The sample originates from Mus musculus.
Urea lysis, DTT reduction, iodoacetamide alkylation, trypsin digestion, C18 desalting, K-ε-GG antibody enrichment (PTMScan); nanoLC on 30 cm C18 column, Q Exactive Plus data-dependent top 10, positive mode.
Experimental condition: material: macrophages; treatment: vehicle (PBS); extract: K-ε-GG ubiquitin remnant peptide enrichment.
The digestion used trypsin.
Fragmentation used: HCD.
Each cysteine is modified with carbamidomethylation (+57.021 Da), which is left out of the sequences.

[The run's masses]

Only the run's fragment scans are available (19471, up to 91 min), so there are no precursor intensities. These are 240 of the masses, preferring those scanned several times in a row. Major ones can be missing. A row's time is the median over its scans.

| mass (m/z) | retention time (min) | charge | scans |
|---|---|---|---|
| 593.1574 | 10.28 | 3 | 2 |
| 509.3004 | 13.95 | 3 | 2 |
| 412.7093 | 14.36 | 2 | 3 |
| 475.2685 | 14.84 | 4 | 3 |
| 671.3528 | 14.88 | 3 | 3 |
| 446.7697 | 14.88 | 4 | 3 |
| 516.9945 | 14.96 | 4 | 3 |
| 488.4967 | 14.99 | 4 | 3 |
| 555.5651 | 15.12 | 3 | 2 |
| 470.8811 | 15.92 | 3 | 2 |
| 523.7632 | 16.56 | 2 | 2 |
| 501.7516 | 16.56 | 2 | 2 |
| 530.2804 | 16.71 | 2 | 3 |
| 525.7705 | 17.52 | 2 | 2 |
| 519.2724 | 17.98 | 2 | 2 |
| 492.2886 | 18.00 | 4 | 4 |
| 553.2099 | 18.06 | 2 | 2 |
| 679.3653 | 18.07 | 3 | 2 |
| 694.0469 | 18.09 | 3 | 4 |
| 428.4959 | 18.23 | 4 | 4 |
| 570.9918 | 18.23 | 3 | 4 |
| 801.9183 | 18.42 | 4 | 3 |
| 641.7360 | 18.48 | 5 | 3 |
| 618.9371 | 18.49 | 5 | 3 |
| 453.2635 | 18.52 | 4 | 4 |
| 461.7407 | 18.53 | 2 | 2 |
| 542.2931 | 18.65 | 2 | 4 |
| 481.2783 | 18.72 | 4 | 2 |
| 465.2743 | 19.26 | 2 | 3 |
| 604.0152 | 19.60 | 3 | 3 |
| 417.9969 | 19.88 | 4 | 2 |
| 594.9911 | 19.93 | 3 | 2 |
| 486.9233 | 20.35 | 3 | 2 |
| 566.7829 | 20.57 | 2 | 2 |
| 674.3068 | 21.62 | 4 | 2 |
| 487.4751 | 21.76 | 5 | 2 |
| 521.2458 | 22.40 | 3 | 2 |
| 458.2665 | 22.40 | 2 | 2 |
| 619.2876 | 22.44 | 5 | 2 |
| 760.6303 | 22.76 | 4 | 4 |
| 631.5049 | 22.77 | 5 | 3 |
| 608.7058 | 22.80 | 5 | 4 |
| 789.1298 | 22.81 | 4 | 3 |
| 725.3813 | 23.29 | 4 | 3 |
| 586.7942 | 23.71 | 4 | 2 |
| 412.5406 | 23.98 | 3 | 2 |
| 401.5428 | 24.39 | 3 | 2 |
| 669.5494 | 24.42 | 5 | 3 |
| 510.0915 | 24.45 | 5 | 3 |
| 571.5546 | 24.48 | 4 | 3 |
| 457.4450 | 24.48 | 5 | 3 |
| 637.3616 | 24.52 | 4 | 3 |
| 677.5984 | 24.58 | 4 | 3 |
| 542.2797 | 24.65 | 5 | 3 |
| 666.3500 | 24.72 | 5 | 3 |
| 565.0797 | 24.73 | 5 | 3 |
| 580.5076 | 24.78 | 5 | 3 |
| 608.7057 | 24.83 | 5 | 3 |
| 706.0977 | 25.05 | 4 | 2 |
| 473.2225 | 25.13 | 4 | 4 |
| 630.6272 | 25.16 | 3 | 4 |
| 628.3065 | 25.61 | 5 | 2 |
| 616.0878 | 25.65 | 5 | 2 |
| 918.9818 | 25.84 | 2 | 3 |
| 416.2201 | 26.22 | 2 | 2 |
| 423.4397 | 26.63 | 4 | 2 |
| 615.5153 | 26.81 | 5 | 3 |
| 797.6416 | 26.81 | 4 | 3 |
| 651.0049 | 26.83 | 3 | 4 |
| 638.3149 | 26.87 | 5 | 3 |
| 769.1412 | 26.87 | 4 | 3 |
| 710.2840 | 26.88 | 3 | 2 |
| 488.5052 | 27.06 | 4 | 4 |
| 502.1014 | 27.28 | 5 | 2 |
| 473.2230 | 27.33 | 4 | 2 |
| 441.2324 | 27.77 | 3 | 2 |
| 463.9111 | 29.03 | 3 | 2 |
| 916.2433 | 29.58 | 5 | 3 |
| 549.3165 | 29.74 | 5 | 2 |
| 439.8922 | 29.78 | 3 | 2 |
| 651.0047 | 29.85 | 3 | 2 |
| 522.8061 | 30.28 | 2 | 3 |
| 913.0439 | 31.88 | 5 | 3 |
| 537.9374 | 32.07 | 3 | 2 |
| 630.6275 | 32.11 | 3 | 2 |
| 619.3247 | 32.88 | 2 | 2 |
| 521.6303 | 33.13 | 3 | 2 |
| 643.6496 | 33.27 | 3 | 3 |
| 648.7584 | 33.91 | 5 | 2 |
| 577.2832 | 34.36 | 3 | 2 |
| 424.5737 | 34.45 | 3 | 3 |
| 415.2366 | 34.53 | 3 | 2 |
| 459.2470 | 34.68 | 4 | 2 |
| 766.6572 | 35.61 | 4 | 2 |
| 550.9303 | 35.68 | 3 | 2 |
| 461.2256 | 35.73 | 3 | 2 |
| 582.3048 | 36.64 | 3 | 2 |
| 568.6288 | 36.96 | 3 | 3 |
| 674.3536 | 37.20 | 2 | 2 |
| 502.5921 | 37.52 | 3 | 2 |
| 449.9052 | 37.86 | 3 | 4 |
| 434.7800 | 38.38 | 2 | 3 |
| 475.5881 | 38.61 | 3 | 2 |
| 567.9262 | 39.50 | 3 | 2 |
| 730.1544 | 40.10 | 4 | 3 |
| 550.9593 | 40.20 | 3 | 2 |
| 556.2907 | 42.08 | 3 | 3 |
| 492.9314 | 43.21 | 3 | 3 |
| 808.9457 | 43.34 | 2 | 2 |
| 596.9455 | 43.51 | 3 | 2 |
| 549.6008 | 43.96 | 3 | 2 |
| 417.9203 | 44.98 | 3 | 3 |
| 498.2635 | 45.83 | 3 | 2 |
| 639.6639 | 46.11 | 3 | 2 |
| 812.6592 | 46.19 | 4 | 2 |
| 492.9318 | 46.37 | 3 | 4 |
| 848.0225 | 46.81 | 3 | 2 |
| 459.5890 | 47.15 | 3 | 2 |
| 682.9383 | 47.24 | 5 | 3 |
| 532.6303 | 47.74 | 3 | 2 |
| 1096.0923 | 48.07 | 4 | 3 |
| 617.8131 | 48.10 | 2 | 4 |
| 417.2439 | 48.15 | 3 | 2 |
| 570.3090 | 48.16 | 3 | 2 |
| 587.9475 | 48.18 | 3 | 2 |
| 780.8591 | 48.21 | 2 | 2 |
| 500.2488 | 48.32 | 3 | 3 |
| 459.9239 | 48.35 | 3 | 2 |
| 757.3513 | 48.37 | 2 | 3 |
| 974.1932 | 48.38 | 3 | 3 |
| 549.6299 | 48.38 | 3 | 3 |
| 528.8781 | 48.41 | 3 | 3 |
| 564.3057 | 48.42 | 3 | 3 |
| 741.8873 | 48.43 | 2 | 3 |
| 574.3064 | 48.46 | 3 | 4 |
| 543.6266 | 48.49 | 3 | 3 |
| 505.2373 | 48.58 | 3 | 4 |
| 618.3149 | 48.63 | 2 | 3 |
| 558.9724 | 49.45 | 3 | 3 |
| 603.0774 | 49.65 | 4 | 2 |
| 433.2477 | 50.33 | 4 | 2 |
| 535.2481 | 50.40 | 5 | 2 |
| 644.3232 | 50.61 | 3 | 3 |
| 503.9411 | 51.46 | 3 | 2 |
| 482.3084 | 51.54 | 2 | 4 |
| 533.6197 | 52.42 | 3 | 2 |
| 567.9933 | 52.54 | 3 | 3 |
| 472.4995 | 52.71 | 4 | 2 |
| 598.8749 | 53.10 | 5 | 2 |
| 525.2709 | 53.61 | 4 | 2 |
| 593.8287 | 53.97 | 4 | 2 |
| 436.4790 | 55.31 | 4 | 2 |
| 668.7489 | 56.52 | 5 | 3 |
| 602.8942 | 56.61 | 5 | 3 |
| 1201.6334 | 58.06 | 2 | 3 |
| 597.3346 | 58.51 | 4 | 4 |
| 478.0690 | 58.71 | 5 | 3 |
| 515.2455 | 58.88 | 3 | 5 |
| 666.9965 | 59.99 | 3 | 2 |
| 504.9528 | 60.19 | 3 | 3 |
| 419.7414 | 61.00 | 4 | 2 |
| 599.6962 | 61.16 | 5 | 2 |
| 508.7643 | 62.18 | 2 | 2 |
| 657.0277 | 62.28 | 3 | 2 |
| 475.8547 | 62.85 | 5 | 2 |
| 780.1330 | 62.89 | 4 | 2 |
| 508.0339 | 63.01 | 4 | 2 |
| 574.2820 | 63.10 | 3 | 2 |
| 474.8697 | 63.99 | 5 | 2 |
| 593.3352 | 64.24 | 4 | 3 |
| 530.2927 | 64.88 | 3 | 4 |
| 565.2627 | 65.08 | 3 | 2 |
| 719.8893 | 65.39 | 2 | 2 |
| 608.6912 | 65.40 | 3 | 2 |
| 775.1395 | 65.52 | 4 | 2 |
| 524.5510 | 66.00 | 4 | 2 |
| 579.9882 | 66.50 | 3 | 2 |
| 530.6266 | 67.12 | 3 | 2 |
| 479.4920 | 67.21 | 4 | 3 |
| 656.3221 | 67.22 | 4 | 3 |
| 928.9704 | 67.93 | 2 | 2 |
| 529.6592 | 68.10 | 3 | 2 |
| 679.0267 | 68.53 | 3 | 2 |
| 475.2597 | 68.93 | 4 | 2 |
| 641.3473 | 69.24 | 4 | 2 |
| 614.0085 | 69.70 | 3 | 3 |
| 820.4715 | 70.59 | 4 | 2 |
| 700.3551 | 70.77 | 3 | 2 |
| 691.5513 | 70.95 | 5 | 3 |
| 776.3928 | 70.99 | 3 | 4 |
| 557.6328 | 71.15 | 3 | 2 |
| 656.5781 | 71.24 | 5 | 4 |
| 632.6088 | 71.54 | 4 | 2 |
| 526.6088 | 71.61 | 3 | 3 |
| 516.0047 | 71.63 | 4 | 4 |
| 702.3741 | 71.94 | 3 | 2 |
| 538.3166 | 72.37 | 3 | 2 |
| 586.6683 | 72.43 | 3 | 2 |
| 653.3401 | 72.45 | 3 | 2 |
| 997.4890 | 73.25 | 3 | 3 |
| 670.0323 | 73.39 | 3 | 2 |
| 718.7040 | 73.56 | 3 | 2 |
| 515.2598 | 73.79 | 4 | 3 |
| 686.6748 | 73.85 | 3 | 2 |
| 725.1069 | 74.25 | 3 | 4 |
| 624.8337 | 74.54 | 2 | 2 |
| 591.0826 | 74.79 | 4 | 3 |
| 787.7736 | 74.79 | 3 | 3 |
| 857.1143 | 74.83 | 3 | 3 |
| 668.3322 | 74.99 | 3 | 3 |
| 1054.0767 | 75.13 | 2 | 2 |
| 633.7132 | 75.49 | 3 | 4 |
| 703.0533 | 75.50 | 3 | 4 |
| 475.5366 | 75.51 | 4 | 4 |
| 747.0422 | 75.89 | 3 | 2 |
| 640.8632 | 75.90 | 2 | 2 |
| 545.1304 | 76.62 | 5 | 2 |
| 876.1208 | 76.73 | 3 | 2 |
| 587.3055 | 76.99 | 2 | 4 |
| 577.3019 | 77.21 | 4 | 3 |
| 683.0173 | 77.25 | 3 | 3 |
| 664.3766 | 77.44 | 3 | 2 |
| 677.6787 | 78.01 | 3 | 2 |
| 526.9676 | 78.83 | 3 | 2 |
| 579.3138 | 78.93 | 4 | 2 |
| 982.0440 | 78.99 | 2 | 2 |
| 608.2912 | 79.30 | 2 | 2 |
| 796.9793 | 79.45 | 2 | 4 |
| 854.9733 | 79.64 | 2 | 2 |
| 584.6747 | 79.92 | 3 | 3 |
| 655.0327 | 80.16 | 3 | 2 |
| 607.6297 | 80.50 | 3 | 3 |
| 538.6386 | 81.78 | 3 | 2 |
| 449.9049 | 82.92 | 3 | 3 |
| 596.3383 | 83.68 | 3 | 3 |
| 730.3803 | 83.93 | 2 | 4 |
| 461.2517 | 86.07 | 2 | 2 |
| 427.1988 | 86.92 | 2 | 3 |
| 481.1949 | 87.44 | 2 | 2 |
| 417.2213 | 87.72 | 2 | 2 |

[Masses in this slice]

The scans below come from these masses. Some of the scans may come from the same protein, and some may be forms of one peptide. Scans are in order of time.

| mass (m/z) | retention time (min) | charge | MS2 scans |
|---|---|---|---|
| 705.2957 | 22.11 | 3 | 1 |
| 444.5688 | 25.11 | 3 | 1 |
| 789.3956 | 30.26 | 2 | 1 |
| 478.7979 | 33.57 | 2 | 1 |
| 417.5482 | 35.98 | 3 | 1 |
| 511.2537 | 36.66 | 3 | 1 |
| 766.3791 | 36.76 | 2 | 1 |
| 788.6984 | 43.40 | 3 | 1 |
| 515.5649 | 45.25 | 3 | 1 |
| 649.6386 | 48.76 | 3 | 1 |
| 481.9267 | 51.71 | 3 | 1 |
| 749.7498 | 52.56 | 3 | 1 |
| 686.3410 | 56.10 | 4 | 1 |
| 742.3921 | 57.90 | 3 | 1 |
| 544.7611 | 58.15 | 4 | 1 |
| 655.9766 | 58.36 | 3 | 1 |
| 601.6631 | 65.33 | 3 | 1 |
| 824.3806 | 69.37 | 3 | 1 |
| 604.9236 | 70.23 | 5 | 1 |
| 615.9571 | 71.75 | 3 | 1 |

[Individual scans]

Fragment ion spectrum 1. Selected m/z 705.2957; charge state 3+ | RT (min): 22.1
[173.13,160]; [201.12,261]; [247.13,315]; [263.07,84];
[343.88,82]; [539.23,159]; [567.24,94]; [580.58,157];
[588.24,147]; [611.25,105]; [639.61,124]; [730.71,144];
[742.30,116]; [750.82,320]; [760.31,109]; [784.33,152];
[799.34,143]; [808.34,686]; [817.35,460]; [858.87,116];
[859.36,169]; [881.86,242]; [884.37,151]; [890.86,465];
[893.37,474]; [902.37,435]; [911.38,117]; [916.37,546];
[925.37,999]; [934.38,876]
Matched peaks: y2 = 247.13 | b6 = 760.31 | b13++ = 817.35 | b14++ = 890.86 | b15++ = 934.38 | b6-H2O = 742.30 | b12-H2O++ = 750.82 | b13-H2O++ = 808.34 | b14-H2O++ = 881.86 | b15-H2O++ = 925.37 | internal SL-CO = 173.13 | internal SL = 201.12
Best match: EGDTK[+114.0429]DKKDEEEDM[+15.9949]SLD [less likely]; or EGDTKDK[+114.0429]KDEEEDM[+15.9949]SLD [less likely]; or EGDTKDKK[+114.0429]DEEEDM[+15.9949]SLD [less likely]
The peaks do not settle the modification site.

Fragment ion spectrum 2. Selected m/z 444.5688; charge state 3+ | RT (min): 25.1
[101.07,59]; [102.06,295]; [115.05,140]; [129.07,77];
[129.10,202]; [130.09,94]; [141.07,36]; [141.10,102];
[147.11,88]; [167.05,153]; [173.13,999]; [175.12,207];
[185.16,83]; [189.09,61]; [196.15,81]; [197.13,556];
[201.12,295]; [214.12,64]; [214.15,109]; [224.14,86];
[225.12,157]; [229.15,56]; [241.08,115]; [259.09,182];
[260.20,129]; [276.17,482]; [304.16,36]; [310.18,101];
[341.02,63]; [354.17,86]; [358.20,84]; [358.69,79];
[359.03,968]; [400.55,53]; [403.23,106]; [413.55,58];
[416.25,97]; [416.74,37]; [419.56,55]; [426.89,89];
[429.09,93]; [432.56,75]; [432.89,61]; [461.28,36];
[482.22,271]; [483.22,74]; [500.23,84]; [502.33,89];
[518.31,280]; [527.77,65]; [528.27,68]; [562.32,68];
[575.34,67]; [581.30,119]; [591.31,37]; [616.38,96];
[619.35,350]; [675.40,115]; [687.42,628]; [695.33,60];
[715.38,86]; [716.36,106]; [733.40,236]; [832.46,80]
Matched peaks: y1 = 175.12 | y2 = 276.17 | y3 = 518.31 | y4 = 619.35 | y4++ = 310.18 | y5 = 733.40 | y6 = 832.46 | y6++ = 416.74 | b4 = 500.23 | y5-H2O = 715.38 | y5-NH3 = 716.36 | y5-H2O++ = 358.20 | y5-NH3++ = 358.69 | b2-H2O = 224.14 | b2-NH3 = 225.12 | b3-NH3 = 354.17 | b4-H2O = 482.22 | b5-H2O = 581.30 | b6-H2O = 695.33 | a1 = 101.07 | a2 = 214.15 | immonium E = 102.06
Best match: QLEEVNTK[+114.0429]TR [almost certain]

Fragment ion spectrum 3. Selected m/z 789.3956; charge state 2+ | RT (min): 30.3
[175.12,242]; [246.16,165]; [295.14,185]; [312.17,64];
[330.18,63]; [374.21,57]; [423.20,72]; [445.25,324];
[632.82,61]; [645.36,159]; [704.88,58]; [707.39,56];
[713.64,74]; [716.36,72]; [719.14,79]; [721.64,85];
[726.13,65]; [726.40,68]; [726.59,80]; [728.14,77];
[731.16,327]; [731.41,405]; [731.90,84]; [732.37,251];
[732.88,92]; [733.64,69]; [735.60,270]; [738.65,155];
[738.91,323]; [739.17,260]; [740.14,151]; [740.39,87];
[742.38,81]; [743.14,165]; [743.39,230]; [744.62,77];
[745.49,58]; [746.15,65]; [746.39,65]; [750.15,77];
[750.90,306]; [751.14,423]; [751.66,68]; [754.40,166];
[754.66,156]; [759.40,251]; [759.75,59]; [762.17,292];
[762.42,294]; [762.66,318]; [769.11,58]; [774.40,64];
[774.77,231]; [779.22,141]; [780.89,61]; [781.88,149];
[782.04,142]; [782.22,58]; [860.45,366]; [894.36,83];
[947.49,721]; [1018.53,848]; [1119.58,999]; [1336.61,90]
Matched peaks: y1 = 175.12 | y2 = 246.16 | y3 = 374.21 | y4 = 445.25 | y6 = 645.36 | y7 = 759.40 | y8 = 860.45 | y9 = 947.49 | y10 = 1018.53 | y11 = 1119.58 | y7-NH3 = 742.38 | y13-NH3++ = 716.36 | prec-NH3++ = 780.89
Best match: [+42.0106]-SSK[+114.0429]TASTNSIAQAR [almost certain]

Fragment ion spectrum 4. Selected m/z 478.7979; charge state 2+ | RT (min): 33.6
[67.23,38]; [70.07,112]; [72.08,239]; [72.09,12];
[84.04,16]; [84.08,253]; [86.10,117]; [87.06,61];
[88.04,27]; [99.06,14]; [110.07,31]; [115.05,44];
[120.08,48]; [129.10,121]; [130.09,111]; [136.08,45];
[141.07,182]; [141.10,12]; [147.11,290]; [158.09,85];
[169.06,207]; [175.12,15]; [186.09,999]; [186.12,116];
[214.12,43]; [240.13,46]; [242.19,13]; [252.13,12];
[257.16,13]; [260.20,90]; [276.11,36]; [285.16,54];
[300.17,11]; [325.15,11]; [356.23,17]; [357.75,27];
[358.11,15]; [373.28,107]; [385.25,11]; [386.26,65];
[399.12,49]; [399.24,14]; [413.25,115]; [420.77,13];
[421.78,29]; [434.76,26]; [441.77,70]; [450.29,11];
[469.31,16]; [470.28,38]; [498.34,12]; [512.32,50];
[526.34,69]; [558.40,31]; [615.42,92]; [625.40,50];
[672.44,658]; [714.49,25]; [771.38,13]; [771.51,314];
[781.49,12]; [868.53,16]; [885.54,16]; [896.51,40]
Matched peaks: y1 = 147.11 | y2 = 260.20 | y3 = 373.28 | y4 = 615.42 | y5 = 672.44 | y6 = 771.51 | y6++ = 386.26 | y7 = 885.54 | b2 = 186.09 | b3 = 285.16 | y1-H2O = 129.10 | y1-NH3 = 130.09 | y2-H2O = 242.19 | y7-NH3 = 868.53 | y7-NH3++ = 434.76 | b2-NH3 = 169.06 | b4-NH3 = 325.15 | a2 = 158.09 | a3 = 257.16 | prec-NH3++ = 470.28 | internal NV-CO = 186.12 | internal NV = 214.12 | internal GK[+114.0429] = 300.17 | internal K[+114.0429]L = 356.23 | internal VGK[+114.0429] = 399.24 | internal K[+114.0429]LL = 469.31 | internal VGK[+114.0429]L = 512.32 | internal GK[+114.0429]LL = 526.34 | immonium V = 72.08 | immonium K-NH3 = 84.08 | immonium L/I = 86.10 | immonium N = 87.06
Best match: ANVGK[+114.0429]LLK [almost certain]

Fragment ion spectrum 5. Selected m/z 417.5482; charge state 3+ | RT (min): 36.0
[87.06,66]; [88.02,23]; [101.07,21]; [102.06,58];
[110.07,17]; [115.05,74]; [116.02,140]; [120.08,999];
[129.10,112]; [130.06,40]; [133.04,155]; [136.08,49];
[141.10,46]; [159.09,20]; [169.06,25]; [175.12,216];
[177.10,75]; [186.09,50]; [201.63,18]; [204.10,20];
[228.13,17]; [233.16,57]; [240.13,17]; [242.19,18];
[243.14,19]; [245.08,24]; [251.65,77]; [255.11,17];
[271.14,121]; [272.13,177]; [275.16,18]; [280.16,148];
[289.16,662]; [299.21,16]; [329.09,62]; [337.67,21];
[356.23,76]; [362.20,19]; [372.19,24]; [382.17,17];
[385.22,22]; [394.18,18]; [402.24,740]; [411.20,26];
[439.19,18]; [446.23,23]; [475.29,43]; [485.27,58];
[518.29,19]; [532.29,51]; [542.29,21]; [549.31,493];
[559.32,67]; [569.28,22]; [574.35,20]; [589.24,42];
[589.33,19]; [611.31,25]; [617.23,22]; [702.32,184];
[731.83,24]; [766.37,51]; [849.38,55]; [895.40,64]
Matched peaks: y1 = 175.12 | y2 = 289.16 | y3 = 402.24 | y3++ = 201.63 | y4 = 549.31 | y4++ = 275.16 | y6 = 766.37 | y7 = 895.40 | y8++ = 569.28 | b2 = 356.23 | b3 = 485.27 | b3++ = 243.14 | b4 = 542.29 | b5 = 702.32 | b6 = 849.38 | y2-NH3 = 272.13 | y3-NH3 = 385.22 | y4-NH3 = 532.29 | internal IN = 228.13 | internal K[+114.0429]E = 372.19 | internal K[+114.0429]EGC = 589.24 | immonium N = 87.06 | immonium E = 102.06 | immonium F = 120.08 | immonium C(cam) = 133.04
Best match: LK[+114.0429]EGCFINR [almost certain]

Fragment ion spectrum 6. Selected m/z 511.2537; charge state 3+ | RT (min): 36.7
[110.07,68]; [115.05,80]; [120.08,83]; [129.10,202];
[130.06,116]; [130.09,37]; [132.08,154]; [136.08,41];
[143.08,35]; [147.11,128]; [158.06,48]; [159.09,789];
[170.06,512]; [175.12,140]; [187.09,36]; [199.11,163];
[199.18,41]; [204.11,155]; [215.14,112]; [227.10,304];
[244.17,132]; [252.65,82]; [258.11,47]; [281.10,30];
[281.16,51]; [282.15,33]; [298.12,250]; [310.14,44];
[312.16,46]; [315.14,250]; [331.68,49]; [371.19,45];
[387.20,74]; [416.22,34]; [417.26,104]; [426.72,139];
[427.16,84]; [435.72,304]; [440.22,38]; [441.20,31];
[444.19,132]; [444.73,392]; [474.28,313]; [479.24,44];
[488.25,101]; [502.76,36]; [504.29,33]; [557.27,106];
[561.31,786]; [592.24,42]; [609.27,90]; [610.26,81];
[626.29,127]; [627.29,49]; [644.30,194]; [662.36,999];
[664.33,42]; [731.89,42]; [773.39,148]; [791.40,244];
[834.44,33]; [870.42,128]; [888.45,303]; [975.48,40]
Matched peaks: y1 = 175.12 | y2 = 417.26 | y3 = 474.28 | y4 = 561.31 | y4++ = 281.16 | y5 = 662.36 | y5++ = 331.68 | y6 = 791.40 | y7 = 888.45 | y7++ = 444.73 | y8 = 975.48 | y8++ = 488.25 | b2 = 315.14 | b3 = 444.19 | b4 = 557.27 | b5 = 644.30 | y6-H2O = 773.39 | y6-H2O++ = 387.20 | y7-H2O++ = 435.72 | y8-H2O++ = 479.24 | y11-H2O++ = 664.33 | b2-NH3 = 298.12 | b3-NH3 = 427.16 | b5-H2O = 626.29 | internal PE-CO = 199.11 | internal PE = 227.10 | internal QE = 258.11 | internal QEL = 371.19 | immonium W = 159.09
Best match: WQELSPETSGK[+114.0429]R [almost certain]

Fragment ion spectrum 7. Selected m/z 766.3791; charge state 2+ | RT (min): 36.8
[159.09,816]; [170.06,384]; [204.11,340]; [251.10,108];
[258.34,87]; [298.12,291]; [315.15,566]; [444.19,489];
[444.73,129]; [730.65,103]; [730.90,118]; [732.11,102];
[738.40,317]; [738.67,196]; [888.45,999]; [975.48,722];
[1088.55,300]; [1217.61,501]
Same neutral mass as scan 6, at another charge and at about the same time. The peaks in common include that scan's b2, b3, y7, y7++ and y8.
Matched peaks: y7 = 888.45 | y7++ = 444.73 | y8 = 975.48 | y9 = 1088.55 | y10 = 1217.61 | b2 = 315.15 | b3 = 444.19 | b2-NH3 = 298.12 | immonium W = 159.09
Best match: WQELSPETSGK[+114.0429]R [highly likely]

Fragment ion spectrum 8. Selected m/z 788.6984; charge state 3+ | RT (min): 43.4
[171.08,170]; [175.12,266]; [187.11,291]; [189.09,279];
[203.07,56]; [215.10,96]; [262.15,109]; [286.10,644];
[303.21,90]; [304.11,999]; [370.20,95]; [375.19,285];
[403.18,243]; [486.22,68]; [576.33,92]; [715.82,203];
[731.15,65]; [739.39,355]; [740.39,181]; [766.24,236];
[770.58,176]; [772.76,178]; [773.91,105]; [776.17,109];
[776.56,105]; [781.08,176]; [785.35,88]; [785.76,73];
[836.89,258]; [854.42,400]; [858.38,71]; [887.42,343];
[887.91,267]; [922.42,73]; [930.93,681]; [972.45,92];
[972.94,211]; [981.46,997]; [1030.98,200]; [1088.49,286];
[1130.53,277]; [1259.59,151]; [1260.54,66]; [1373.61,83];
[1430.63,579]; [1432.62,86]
Matched peaks: y1 = 175.12 | y2 = 303.21 | y4 = 576.33 | y5 = 739.39 | y5++ = 370.20 | y6 = 854.42 | y8 = 1130.53 | y10 = 1373.61 | y11 = 1430.63 | y11++ = 715.82 | y12++ = 836.89 | y13++ = 887.42 | y14++ = 930.93 | y15++ = 981.46 | y16++ = 1030.98 | y17++ = 1088.49 | b2 = 189.09 | b3 = 304.11 | b4 = 403.18 | y14-NH3++ = 922.42 | y15-H2O++ = 972.45 | y15-NH3++ = 972.94 | b2-H2O = 171.08 | b3-H2O = 286.10 | b5-H2O = 486.22 | a4 = 375.19 | internal DV-CO = 187.11 | internal SD = 203.07 | internal DV = 215.10
Best match: TSDVTSTK[+114.0429]GNEFEDYCLKR [almost certain]

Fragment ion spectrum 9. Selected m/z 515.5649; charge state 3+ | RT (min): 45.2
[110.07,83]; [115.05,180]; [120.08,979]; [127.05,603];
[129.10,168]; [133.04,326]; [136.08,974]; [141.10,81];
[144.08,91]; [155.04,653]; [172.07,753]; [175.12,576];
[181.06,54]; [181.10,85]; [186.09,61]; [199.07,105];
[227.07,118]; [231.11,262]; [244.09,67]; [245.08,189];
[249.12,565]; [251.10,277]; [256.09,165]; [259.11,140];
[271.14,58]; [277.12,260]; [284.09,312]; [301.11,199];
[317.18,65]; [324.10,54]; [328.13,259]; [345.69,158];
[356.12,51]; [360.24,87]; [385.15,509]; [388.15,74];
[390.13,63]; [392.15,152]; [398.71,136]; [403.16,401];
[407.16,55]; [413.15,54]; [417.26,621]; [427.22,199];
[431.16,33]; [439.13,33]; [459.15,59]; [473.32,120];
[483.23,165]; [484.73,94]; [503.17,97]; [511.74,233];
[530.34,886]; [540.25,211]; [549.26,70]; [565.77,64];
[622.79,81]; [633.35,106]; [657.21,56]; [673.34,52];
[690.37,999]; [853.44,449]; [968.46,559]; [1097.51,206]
Matched peaks: y1 = 175.12 | y2 = 417.26 | y3 = 530.34 | y4 = 690.37 | y4++ = 345.69 | y5 = 853.44 | y5++ = 427.22 | y6 = 968.46 | y6++ = 484.73 | y7 = 1097.51 | y7++ = 549.26 | y8++ = 622.79 | b2 = 172.07 | b3 = 301.11 | y4-NH3 = 673.34 | y7-H2O++ = 540.25 | b2-NH3 = 155.04 | b3-NH3 = 284.09 | b4-NH3 = 431.16 | a2 = 144.08 | internal ED-H2O = 227.07 | internal NE = 244.09 | internal ED = 245.08 | internal EF-CO = 249.12 | internal EF-H2O = 259.11 | internal EF = 277.12 | internal YC = 324.10 | internal FED = 392.15 | internal DYC = 439.13 | immonium F = 120.08 | immonium C(cam) = 133.04 | immonium Y = 136.08
Best match: GNEFEDYCLK[+114.0429]R [almost certain]

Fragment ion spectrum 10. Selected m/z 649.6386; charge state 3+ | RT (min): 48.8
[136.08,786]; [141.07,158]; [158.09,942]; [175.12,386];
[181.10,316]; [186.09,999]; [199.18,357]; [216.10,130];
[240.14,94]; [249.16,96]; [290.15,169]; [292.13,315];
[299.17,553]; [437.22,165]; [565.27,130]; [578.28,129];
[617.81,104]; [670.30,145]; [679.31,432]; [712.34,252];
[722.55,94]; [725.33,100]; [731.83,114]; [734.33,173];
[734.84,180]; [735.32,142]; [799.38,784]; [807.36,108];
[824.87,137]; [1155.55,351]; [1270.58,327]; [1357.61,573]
Matched peaks: y1 = 175.12 | y2 = 290.15 | y3 = 437.22 | y4 = 565.27 | y5 = 712.34 | y6 = 799.38 | y9 = 1155.55 | y9++ = 578.28 | y10 = 1270.58 | y11 = 1357.61 | y11++ = 679.31 | y13++ = 824.87 | b2 = 186.09 | b3 = 299.17 | y11-H2O++ = 670.30 | y12-H2O++ = 734.33 | a2 = 158.09 | internal QS = 216.10 | internal YQ = 292.13 | immonium Y = 136.08 | y12-H2O++ 13C = 734.84
Best match: NAIYQSDGGK[+114.0429]SFQFDR [almost certain]

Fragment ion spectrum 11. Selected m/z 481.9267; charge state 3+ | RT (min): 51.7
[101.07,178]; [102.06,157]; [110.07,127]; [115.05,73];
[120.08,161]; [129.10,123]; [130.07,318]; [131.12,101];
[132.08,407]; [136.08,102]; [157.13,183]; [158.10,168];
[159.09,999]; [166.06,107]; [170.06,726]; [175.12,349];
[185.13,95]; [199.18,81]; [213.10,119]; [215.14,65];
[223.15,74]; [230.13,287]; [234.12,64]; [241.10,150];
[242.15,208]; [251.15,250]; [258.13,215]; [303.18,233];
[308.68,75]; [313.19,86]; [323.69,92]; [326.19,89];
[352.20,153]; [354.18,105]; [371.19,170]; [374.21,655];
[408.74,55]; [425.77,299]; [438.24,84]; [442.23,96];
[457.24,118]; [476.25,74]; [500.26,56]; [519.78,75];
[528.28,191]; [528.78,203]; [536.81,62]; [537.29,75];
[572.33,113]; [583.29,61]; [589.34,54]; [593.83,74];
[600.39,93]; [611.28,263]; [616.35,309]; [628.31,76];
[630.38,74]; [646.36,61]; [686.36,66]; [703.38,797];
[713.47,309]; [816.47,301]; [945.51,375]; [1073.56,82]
Matched peaks: y1 = 175.12 | y2 = 303.18 | y3 = 374.21 | y4 = 616.35 | y4++ = 308.68 | y5 = 703.38 | y5++ = 352.20 | y6 = 816.47 | y6++ = 408.74 | y7 = 945.51 | y8 = 1073.56 | y8++ = 537.29 | y9++ = 593.83 | b2 = 258.13 | b5 = 628.31 | y5-NH3 = 686.36 | y8-H2O++ = 528.28 | y8-NH3++ = 528.78 | b5-NH3 = 611.28 | a2 = 230.13 | prec-NH3+++ = 476.25 | internal AL-CO = 157.13 | internal AL = 185.13 | internal LQ = 242.15 | internal ALQ = 313.19 | internal LQE = 371.19 | internal ALQE = 442.23 | immonium Q = 101.07 | immonium E = 102.06 | immonium W = 159.09
Best match: WALQELSK[+114.0429]AQR [almost certain]

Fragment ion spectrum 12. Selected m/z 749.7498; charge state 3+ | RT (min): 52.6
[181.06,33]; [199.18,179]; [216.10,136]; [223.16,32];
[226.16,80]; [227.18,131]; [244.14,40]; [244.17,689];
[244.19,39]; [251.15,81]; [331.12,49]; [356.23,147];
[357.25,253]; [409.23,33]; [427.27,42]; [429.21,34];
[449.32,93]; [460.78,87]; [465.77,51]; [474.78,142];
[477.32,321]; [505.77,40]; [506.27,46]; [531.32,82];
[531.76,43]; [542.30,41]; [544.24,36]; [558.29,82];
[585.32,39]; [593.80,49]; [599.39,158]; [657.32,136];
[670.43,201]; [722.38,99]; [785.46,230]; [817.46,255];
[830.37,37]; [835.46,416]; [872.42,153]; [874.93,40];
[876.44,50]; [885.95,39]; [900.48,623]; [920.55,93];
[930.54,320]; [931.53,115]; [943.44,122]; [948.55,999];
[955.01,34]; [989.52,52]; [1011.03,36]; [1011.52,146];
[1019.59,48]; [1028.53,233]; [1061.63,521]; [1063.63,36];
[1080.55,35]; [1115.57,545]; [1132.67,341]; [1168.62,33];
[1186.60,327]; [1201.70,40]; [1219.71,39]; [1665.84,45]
Matched peaks: y2 = 244.17 | y3 = 357.25 | y4 = 599.39 | y5 = 670.43 | y7 = 900.48 | y8 = 1028.53 | y9 = 1115.57 | y9++ = 558.29 | y10 = 1186.60 | y10++ = 593.80 | y18++ = 1011.03 | b2 = 227.18 | b4 = 477.32 | b8 = 835.46 | b9 = 948.55 | b9++ = 474.78 | b10 = 1061.63 | b10++ = 531.32 | b11 = 1132.67 | b12 = 1219.71 | y2-H2O = 226.16 | y8-NH3 = 1011.52 | y8-H2O++ = 505.77 | b8-H2O = 817.46 | b8-H2O++ = 409.23 | b9-H2O = 930.54 | b9-H2O++ = 465.77 | b12-H2O = 1201.70 | a2 = 199.18 | a4 = 449.32 | a9 = 920.55 | internal SQ = 216.10 | internal IH-CO = 223.16 | internal IH = 251.15 | internal SQD = 331.12 | internal K[+114.0429]L = 356.23 | internal AK[+114.0429]L = 427.27 | internal DAK[+114.0429] = 429.21 | internal DAK[+114.0429]L = 542.30 | internal DDAK[+114.0429] = 544.24 | internal PSSSLL = 585.32
Best match: LIIHPSSSLLASQDDAK[+114.0429]LPK [almost certain]

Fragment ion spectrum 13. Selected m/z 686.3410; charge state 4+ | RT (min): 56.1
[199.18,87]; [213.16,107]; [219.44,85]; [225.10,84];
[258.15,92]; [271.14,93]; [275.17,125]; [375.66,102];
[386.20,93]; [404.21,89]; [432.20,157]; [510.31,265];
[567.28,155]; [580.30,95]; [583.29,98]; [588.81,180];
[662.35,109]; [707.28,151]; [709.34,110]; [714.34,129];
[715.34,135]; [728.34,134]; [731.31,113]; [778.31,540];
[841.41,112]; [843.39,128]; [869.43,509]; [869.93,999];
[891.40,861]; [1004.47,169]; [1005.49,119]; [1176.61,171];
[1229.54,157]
Matched peaks: y2 = 275.17 | y3 = 404.21 | y4 = 567.28 | y5 = 714.34 | y6 = 843.39 | y13++ = 869.43 | b5 = 707.28 | b6 = 778.31 | b7 = 891.40 | b8 = 1004.47 | y2-NH3 = 258.15 | y3-H2O = 386.20 | b16-H2O++ = 1005.49 | internal PAVK[+114.0429] = 510.31 | y5 13C = 715.34 | y13++ 13C = 869.93
Best match: YYDHQALLPAVK[+114.0429]QEQEFYEQK picked at isotope +1 [highly likely]

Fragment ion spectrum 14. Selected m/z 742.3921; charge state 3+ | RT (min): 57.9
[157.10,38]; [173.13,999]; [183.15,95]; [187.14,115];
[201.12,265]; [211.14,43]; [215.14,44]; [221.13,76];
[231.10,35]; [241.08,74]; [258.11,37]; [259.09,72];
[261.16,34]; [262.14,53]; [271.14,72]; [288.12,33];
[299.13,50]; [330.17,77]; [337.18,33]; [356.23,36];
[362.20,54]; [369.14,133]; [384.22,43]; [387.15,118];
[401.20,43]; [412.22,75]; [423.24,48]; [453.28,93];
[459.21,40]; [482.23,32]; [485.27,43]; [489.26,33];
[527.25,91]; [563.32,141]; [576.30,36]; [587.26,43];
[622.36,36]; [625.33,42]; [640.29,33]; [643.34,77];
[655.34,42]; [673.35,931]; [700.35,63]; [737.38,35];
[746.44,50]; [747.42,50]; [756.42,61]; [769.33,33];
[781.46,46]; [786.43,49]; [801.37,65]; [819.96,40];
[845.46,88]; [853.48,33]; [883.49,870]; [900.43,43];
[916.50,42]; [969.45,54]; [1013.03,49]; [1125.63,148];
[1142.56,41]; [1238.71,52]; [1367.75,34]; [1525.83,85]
Matched peaks: y2 = 262.14 | y4 = 489.26 | y5 = 576.30 | y6 = 673.35 | y6++ = 337.18 | y7 = 786.43 | y8 = 883.49 | y9 = 1125.63 | y9++ = 563.32 | y10 = 1238.71 | y11 = 1367.75 | y13 = 1525.83 | y14++ = 819.96 | y17++ = 1013.03 | b2 = 201.12 | b3 = 330.17 | b4 = 459.21 | b5 = 587.26 | b6 = 700.35 | y6-H2O = 655.34 | b9-H2O = 969.45 | a2 = 173.13 | internal PI-CO = 183.15 | internal PI = 211.14 | internal TE = 231.10 | internal EE-H2O = 241.08 | internal EQ = 258.11 | internal EE = 259.09 | internal GTE = 288.12 | internal PSN = 299.13 | internal IK[+114.0429] = 356.23 | internal EEQ-H2O = 369.14 | internal EEQ = 387.15 | internal LGTE = 401.20 | internal IPSN = 412.22 | internal IK[+114.0429]P = 453.28 | internal EIK[+114.0429] = 485.27 | internal PSNID = 527.25 | internal PIPSNI = 622.36
Best match: SIEEQLGTEIK[+114.0429]PIPSNIDK [almost certain]

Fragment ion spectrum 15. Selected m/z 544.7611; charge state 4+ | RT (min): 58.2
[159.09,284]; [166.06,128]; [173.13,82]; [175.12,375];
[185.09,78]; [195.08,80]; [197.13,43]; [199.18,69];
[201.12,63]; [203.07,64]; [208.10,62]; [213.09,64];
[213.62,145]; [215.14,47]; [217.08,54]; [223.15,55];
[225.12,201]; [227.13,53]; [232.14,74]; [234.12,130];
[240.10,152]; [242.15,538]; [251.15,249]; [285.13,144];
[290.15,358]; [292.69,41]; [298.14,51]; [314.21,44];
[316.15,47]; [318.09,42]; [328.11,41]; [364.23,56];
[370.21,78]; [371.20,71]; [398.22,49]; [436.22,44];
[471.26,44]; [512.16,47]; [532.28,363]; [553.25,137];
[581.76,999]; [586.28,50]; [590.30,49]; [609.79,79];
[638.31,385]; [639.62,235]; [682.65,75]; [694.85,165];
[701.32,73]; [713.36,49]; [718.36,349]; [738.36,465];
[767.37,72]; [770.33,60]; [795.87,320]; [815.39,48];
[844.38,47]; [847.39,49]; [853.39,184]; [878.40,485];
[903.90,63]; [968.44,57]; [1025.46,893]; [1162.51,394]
Matched peaks: y1 = 175.12 | y2 = 290.15 | y3 = 532.28 | y4 = 718.36 | y5 = 878.40 | y6 = 1025.46 | y7 = 1162.51 | y7++ = 581.76 | y8++ = 638.31 | y9++ = 694.85 | y10++ = 738.36 | y11++ = 795.87 | y12++ = 853.39 | y13++ = 903.90 | b2 = 242.15 | b3 = 370.21 | b4 = 471.26 | b5 = 586.28 | y12-H2O++ = 844.38 | b2-NH3 = 225.12 | b7-H2O = 770.33 | internal SL-CO = 173.13 | internal SL = 201.12 | internal DS = 203.07 | internal TD = 217.08 | internal IH-CO = 223.15 | internal IH = 251.15 | internal HF = 285.13 | internal DSL-H2O = 298.14 | internal SLI = 314.21 | internal DSL = 316.15 | internal DDS = 318.09 | internal LIH = 364.23 | internal IHF = 398.22 | immonium W = 159.09
Best match: IQQTDDSLIHFCWK[+114.0429]DR [almost certain]

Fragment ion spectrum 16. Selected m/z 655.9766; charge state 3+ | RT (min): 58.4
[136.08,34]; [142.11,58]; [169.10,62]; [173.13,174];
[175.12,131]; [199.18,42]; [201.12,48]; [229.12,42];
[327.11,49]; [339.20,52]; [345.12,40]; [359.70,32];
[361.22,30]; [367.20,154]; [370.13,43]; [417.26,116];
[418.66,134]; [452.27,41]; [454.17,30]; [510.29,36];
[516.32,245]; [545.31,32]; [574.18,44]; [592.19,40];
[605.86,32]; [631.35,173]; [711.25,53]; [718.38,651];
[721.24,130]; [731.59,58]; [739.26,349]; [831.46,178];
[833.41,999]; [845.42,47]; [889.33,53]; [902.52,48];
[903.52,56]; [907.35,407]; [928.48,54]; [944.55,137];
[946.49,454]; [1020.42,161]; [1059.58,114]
Matched peaks: y1 = 175.12 | y2 = 417.26 | y3 = 516.32 | y4 = 631.35 | y5 = 718.38 | y5++ = 359.70 | y6 = 833.41 | y7 = 946.49 | y8 = 1059.58 | b3 = 345.12 | b5 = 592.19 | b6 = 739.26 | b8 = 907.35 | b9 = 1020.42 | y7-H2O = 928.48 | b3-H2O = 327.11 | b5-H2O = 574.18 | b6-H2O = 721.24 | b8-H2O = 889.33 | internal PA = 169.10 | internal LD-CO = 201.12 | internal LD = 229.12
Best match: CPSCSFPALLDSDVK[+114.0429]R [almost certain]

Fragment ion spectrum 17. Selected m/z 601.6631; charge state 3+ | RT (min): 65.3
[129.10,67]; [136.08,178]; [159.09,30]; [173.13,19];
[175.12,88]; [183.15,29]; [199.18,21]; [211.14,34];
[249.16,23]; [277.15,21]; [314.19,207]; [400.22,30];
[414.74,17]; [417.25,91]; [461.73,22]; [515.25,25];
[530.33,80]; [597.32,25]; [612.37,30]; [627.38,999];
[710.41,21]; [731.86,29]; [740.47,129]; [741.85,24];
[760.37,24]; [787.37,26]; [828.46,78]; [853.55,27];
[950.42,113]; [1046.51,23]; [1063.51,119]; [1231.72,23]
Matched peaks: y1 = 175.12 | y3 = 417.25 | y4 = 530.33 | y5 = 627.38 | y5++ = 314.19 | y6 = 740.47 | y7 = 853.55 | b8 = 787.37 | b9 = 950.42 | b10 = 1063.51 | y3-NH3 = 400.22 | internal IP-CO = 183.15 | internal IP = 211.14 | internal YL-CO = 249.16 | internal YL = 277.15 | immonium Y = 136.08
Best match: NGTGK[+114.0429]SGAYLIPLLER [almost certain]

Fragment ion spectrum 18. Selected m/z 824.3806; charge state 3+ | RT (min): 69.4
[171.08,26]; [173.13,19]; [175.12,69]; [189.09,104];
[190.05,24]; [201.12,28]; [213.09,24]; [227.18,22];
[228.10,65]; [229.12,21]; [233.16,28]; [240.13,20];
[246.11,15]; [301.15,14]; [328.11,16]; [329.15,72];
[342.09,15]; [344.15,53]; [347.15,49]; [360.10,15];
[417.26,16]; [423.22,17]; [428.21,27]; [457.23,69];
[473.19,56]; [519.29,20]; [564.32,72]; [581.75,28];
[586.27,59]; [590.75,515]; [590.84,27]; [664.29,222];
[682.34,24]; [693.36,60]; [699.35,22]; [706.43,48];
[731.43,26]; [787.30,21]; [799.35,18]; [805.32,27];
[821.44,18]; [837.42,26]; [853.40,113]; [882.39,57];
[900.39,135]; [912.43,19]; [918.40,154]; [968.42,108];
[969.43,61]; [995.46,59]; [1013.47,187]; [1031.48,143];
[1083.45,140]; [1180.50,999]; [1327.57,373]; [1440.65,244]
Matched peaks: y1 = 175.12 | y2 = 417.26 | y3 = 564.32 | y4 = 693.36 | y5 = 853.40 | y6 = 968.42 | y7 = 1083.45 | y8 = 1180.50 | y8++ = 590.75 | y9 = 1327.57 | y9++ = 664.29 | y10 = 1440.65 | y15++ = 1013.47 | b2 = 189.09 | b3 = 246.11 | b4 = 347.15 | b8 = 805.32 | b9 = 918.40 | b10 = 1031.48 | y8-H2O++ = 581.75 | b2-H2O = 171.08 | b3-H2O = 228.10 | b4-H2O = 329.15 | b5-H2O = 428.21 | b8-H2O = 787.30 | b9-H2O = 900.39 | internal TV-CO = 173.13 | internal TV = 201.12 | internal PD = 213.09 | internal LI = 227.18 | internal VE = 229.12 | internal PDD = 328.11 | internal EDD-H2O = 342.09 | internal VED = 344.15 | internal EDD = 360.10 | internal DDLI = 457.23 | internal EDDL = 473.19
Best match: TSGTVEDDLIIFPDDCEFK[+114.0429]R [almost certain]

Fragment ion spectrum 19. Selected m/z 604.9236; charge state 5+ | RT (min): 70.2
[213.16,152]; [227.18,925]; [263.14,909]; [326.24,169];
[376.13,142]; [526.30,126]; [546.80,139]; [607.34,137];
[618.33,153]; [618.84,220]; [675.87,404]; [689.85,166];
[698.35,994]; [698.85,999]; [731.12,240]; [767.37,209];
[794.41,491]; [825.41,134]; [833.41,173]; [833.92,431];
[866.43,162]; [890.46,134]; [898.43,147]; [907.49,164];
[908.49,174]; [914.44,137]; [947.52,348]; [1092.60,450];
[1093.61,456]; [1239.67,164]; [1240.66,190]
Matched peaks: no ion series assigned
Best match: no confident match

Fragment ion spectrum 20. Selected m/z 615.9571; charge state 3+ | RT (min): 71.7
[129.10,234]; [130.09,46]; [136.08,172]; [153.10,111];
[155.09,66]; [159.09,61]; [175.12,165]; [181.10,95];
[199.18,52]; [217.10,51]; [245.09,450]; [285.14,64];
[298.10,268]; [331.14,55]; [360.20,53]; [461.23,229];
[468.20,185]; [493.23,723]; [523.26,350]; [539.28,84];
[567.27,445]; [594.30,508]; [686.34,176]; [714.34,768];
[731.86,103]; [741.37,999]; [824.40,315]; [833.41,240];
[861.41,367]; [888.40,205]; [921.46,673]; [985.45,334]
Matched peaks: y1 = 175.12 | y3 = 360.20 | y4 = 523.26 | y5 = 594.30 | y6 = 741.37 | y7 = 888.40 | y8 = 985.45 | y8++ = 493.23 | b2 = 298.10 | b4 = 468.20 | b5 = 567.27 | b6 = 714.34 | b7 = 861.41 | y7-CH4SO = 824.40 | y8-CH4SO = 921.46 | y8-CH4SO++ = 461.23 | a5 = 539.28 | a6 = 686.34 | a7 = 833.41 | internal PM[+15.9949]-CO = 217.10 | internal PM[+15.9949] = 245.09 | internal CLG = 331.14 | immonium Y = 136.08
Best match: HCLGVFFPM[+15.9949]FAYANR [almost certain]

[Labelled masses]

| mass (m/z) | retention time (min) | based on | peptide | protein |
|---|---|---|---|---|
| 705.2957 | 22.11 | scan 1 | EGDTK[+114.0429]DKKDEEEDM[+15.9949]SLD (site uncertain) | Adrm1 |
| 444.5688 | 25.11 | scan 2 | QLEEVNTK[+114.0429]TR | Cenpe |
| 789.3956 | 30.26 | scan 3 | [+42.0106]-SSK[+114.0429]TASTNSIAQAR | Gng12 |
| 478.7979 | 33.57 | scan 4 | ANVGK[+114.0429]LLK | Eif3k |
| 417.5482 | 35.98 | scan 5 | LK[+114.0429]EGCFINR | Cenpe |
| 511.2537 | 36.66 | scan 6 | WQELSPETSGK[+114.0429]R | Rnf216 |
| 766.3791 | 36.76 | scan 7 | WQELSPETSGK[+114.0429]R | Rnf216 |
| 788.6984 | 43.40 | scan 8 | TSDVTSTK[+114.0429]GNEFEDYCLKR | Ddx6 |
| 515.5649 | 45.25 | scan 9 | GNEFEDYCLK[+114.0429]R | Ddx6 |
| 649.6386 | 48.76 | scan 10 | NAIYQSDGGK[+114.0429]SFQFDR | Cenpe |
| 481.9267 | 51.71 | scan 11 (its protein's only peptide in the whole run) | WALQELSK[+114.0429]AQR | Haus4 (rests on one peptide) |
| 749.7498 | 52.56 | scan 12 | LIIHPSSSLLASQDDAK[+114.0429]LPK | Rnf216 |
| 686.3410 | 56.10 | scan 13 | YYDHQALLPAVK[+114.0429]QEQEFYEQK picked at isotope +1 | Rnf216 |
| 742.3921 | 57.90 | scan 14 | SIEEQLGTEIK[+114.0429]PIPSNIDK | Ddx6 |
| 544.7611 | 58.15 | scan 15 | IQQTDDSLIHFCWK[+114.0429]DR | Adrm1 |
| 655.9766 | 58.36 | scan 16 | CPSCSFPALLDSDVK[+114.0429]R | Rnf216 |
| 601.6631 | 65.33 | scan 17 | NGTGK[+114.0429]SGAYLIPLLER | Ddx6 |
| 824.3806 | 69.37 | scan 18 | TSGTVEDDLIIFPDDCEFK[+114.0429]R | Adrm1 |
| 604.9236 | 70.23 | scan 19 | unknown | - |
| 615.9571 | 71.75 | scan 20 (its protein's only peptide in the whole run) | HCLGVFFPM[+15.9949]FAYANR | Ncapg (rests on one peptide) |

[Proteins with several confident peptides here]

- Scans 1, 15 and 18: 3 peptides of Proteasomal ubiquitin receptor ADRM1 (Adrm1, Q9JKV1). These scans cover residues 49-84 and 391-407 of its 407 residues.
- Scans 2, 5 and 10: 3 peptides of Centromere-associated protein E (Cenpe, Q6RT24). These scans cover residues 36-51, 252-260 and 358-367 of its 2474 residues.
- Scans 6, 7, 12, 13 and 16: 4 peptides of E3 ubiquitin-protein ligase RNF216 (Rnf216, P58283). These scans cover residues 323-342, 403-414, 453-473 and 593-608 of its 853 residues.
- Scans 8, 9, 14 and 17: 4 peptides of Probable ATP-dependent RNA helicase DDX6 (Ddx6, P54823). These scans cover residues 87-105, 142-157 and 448-466 of its 483 residues.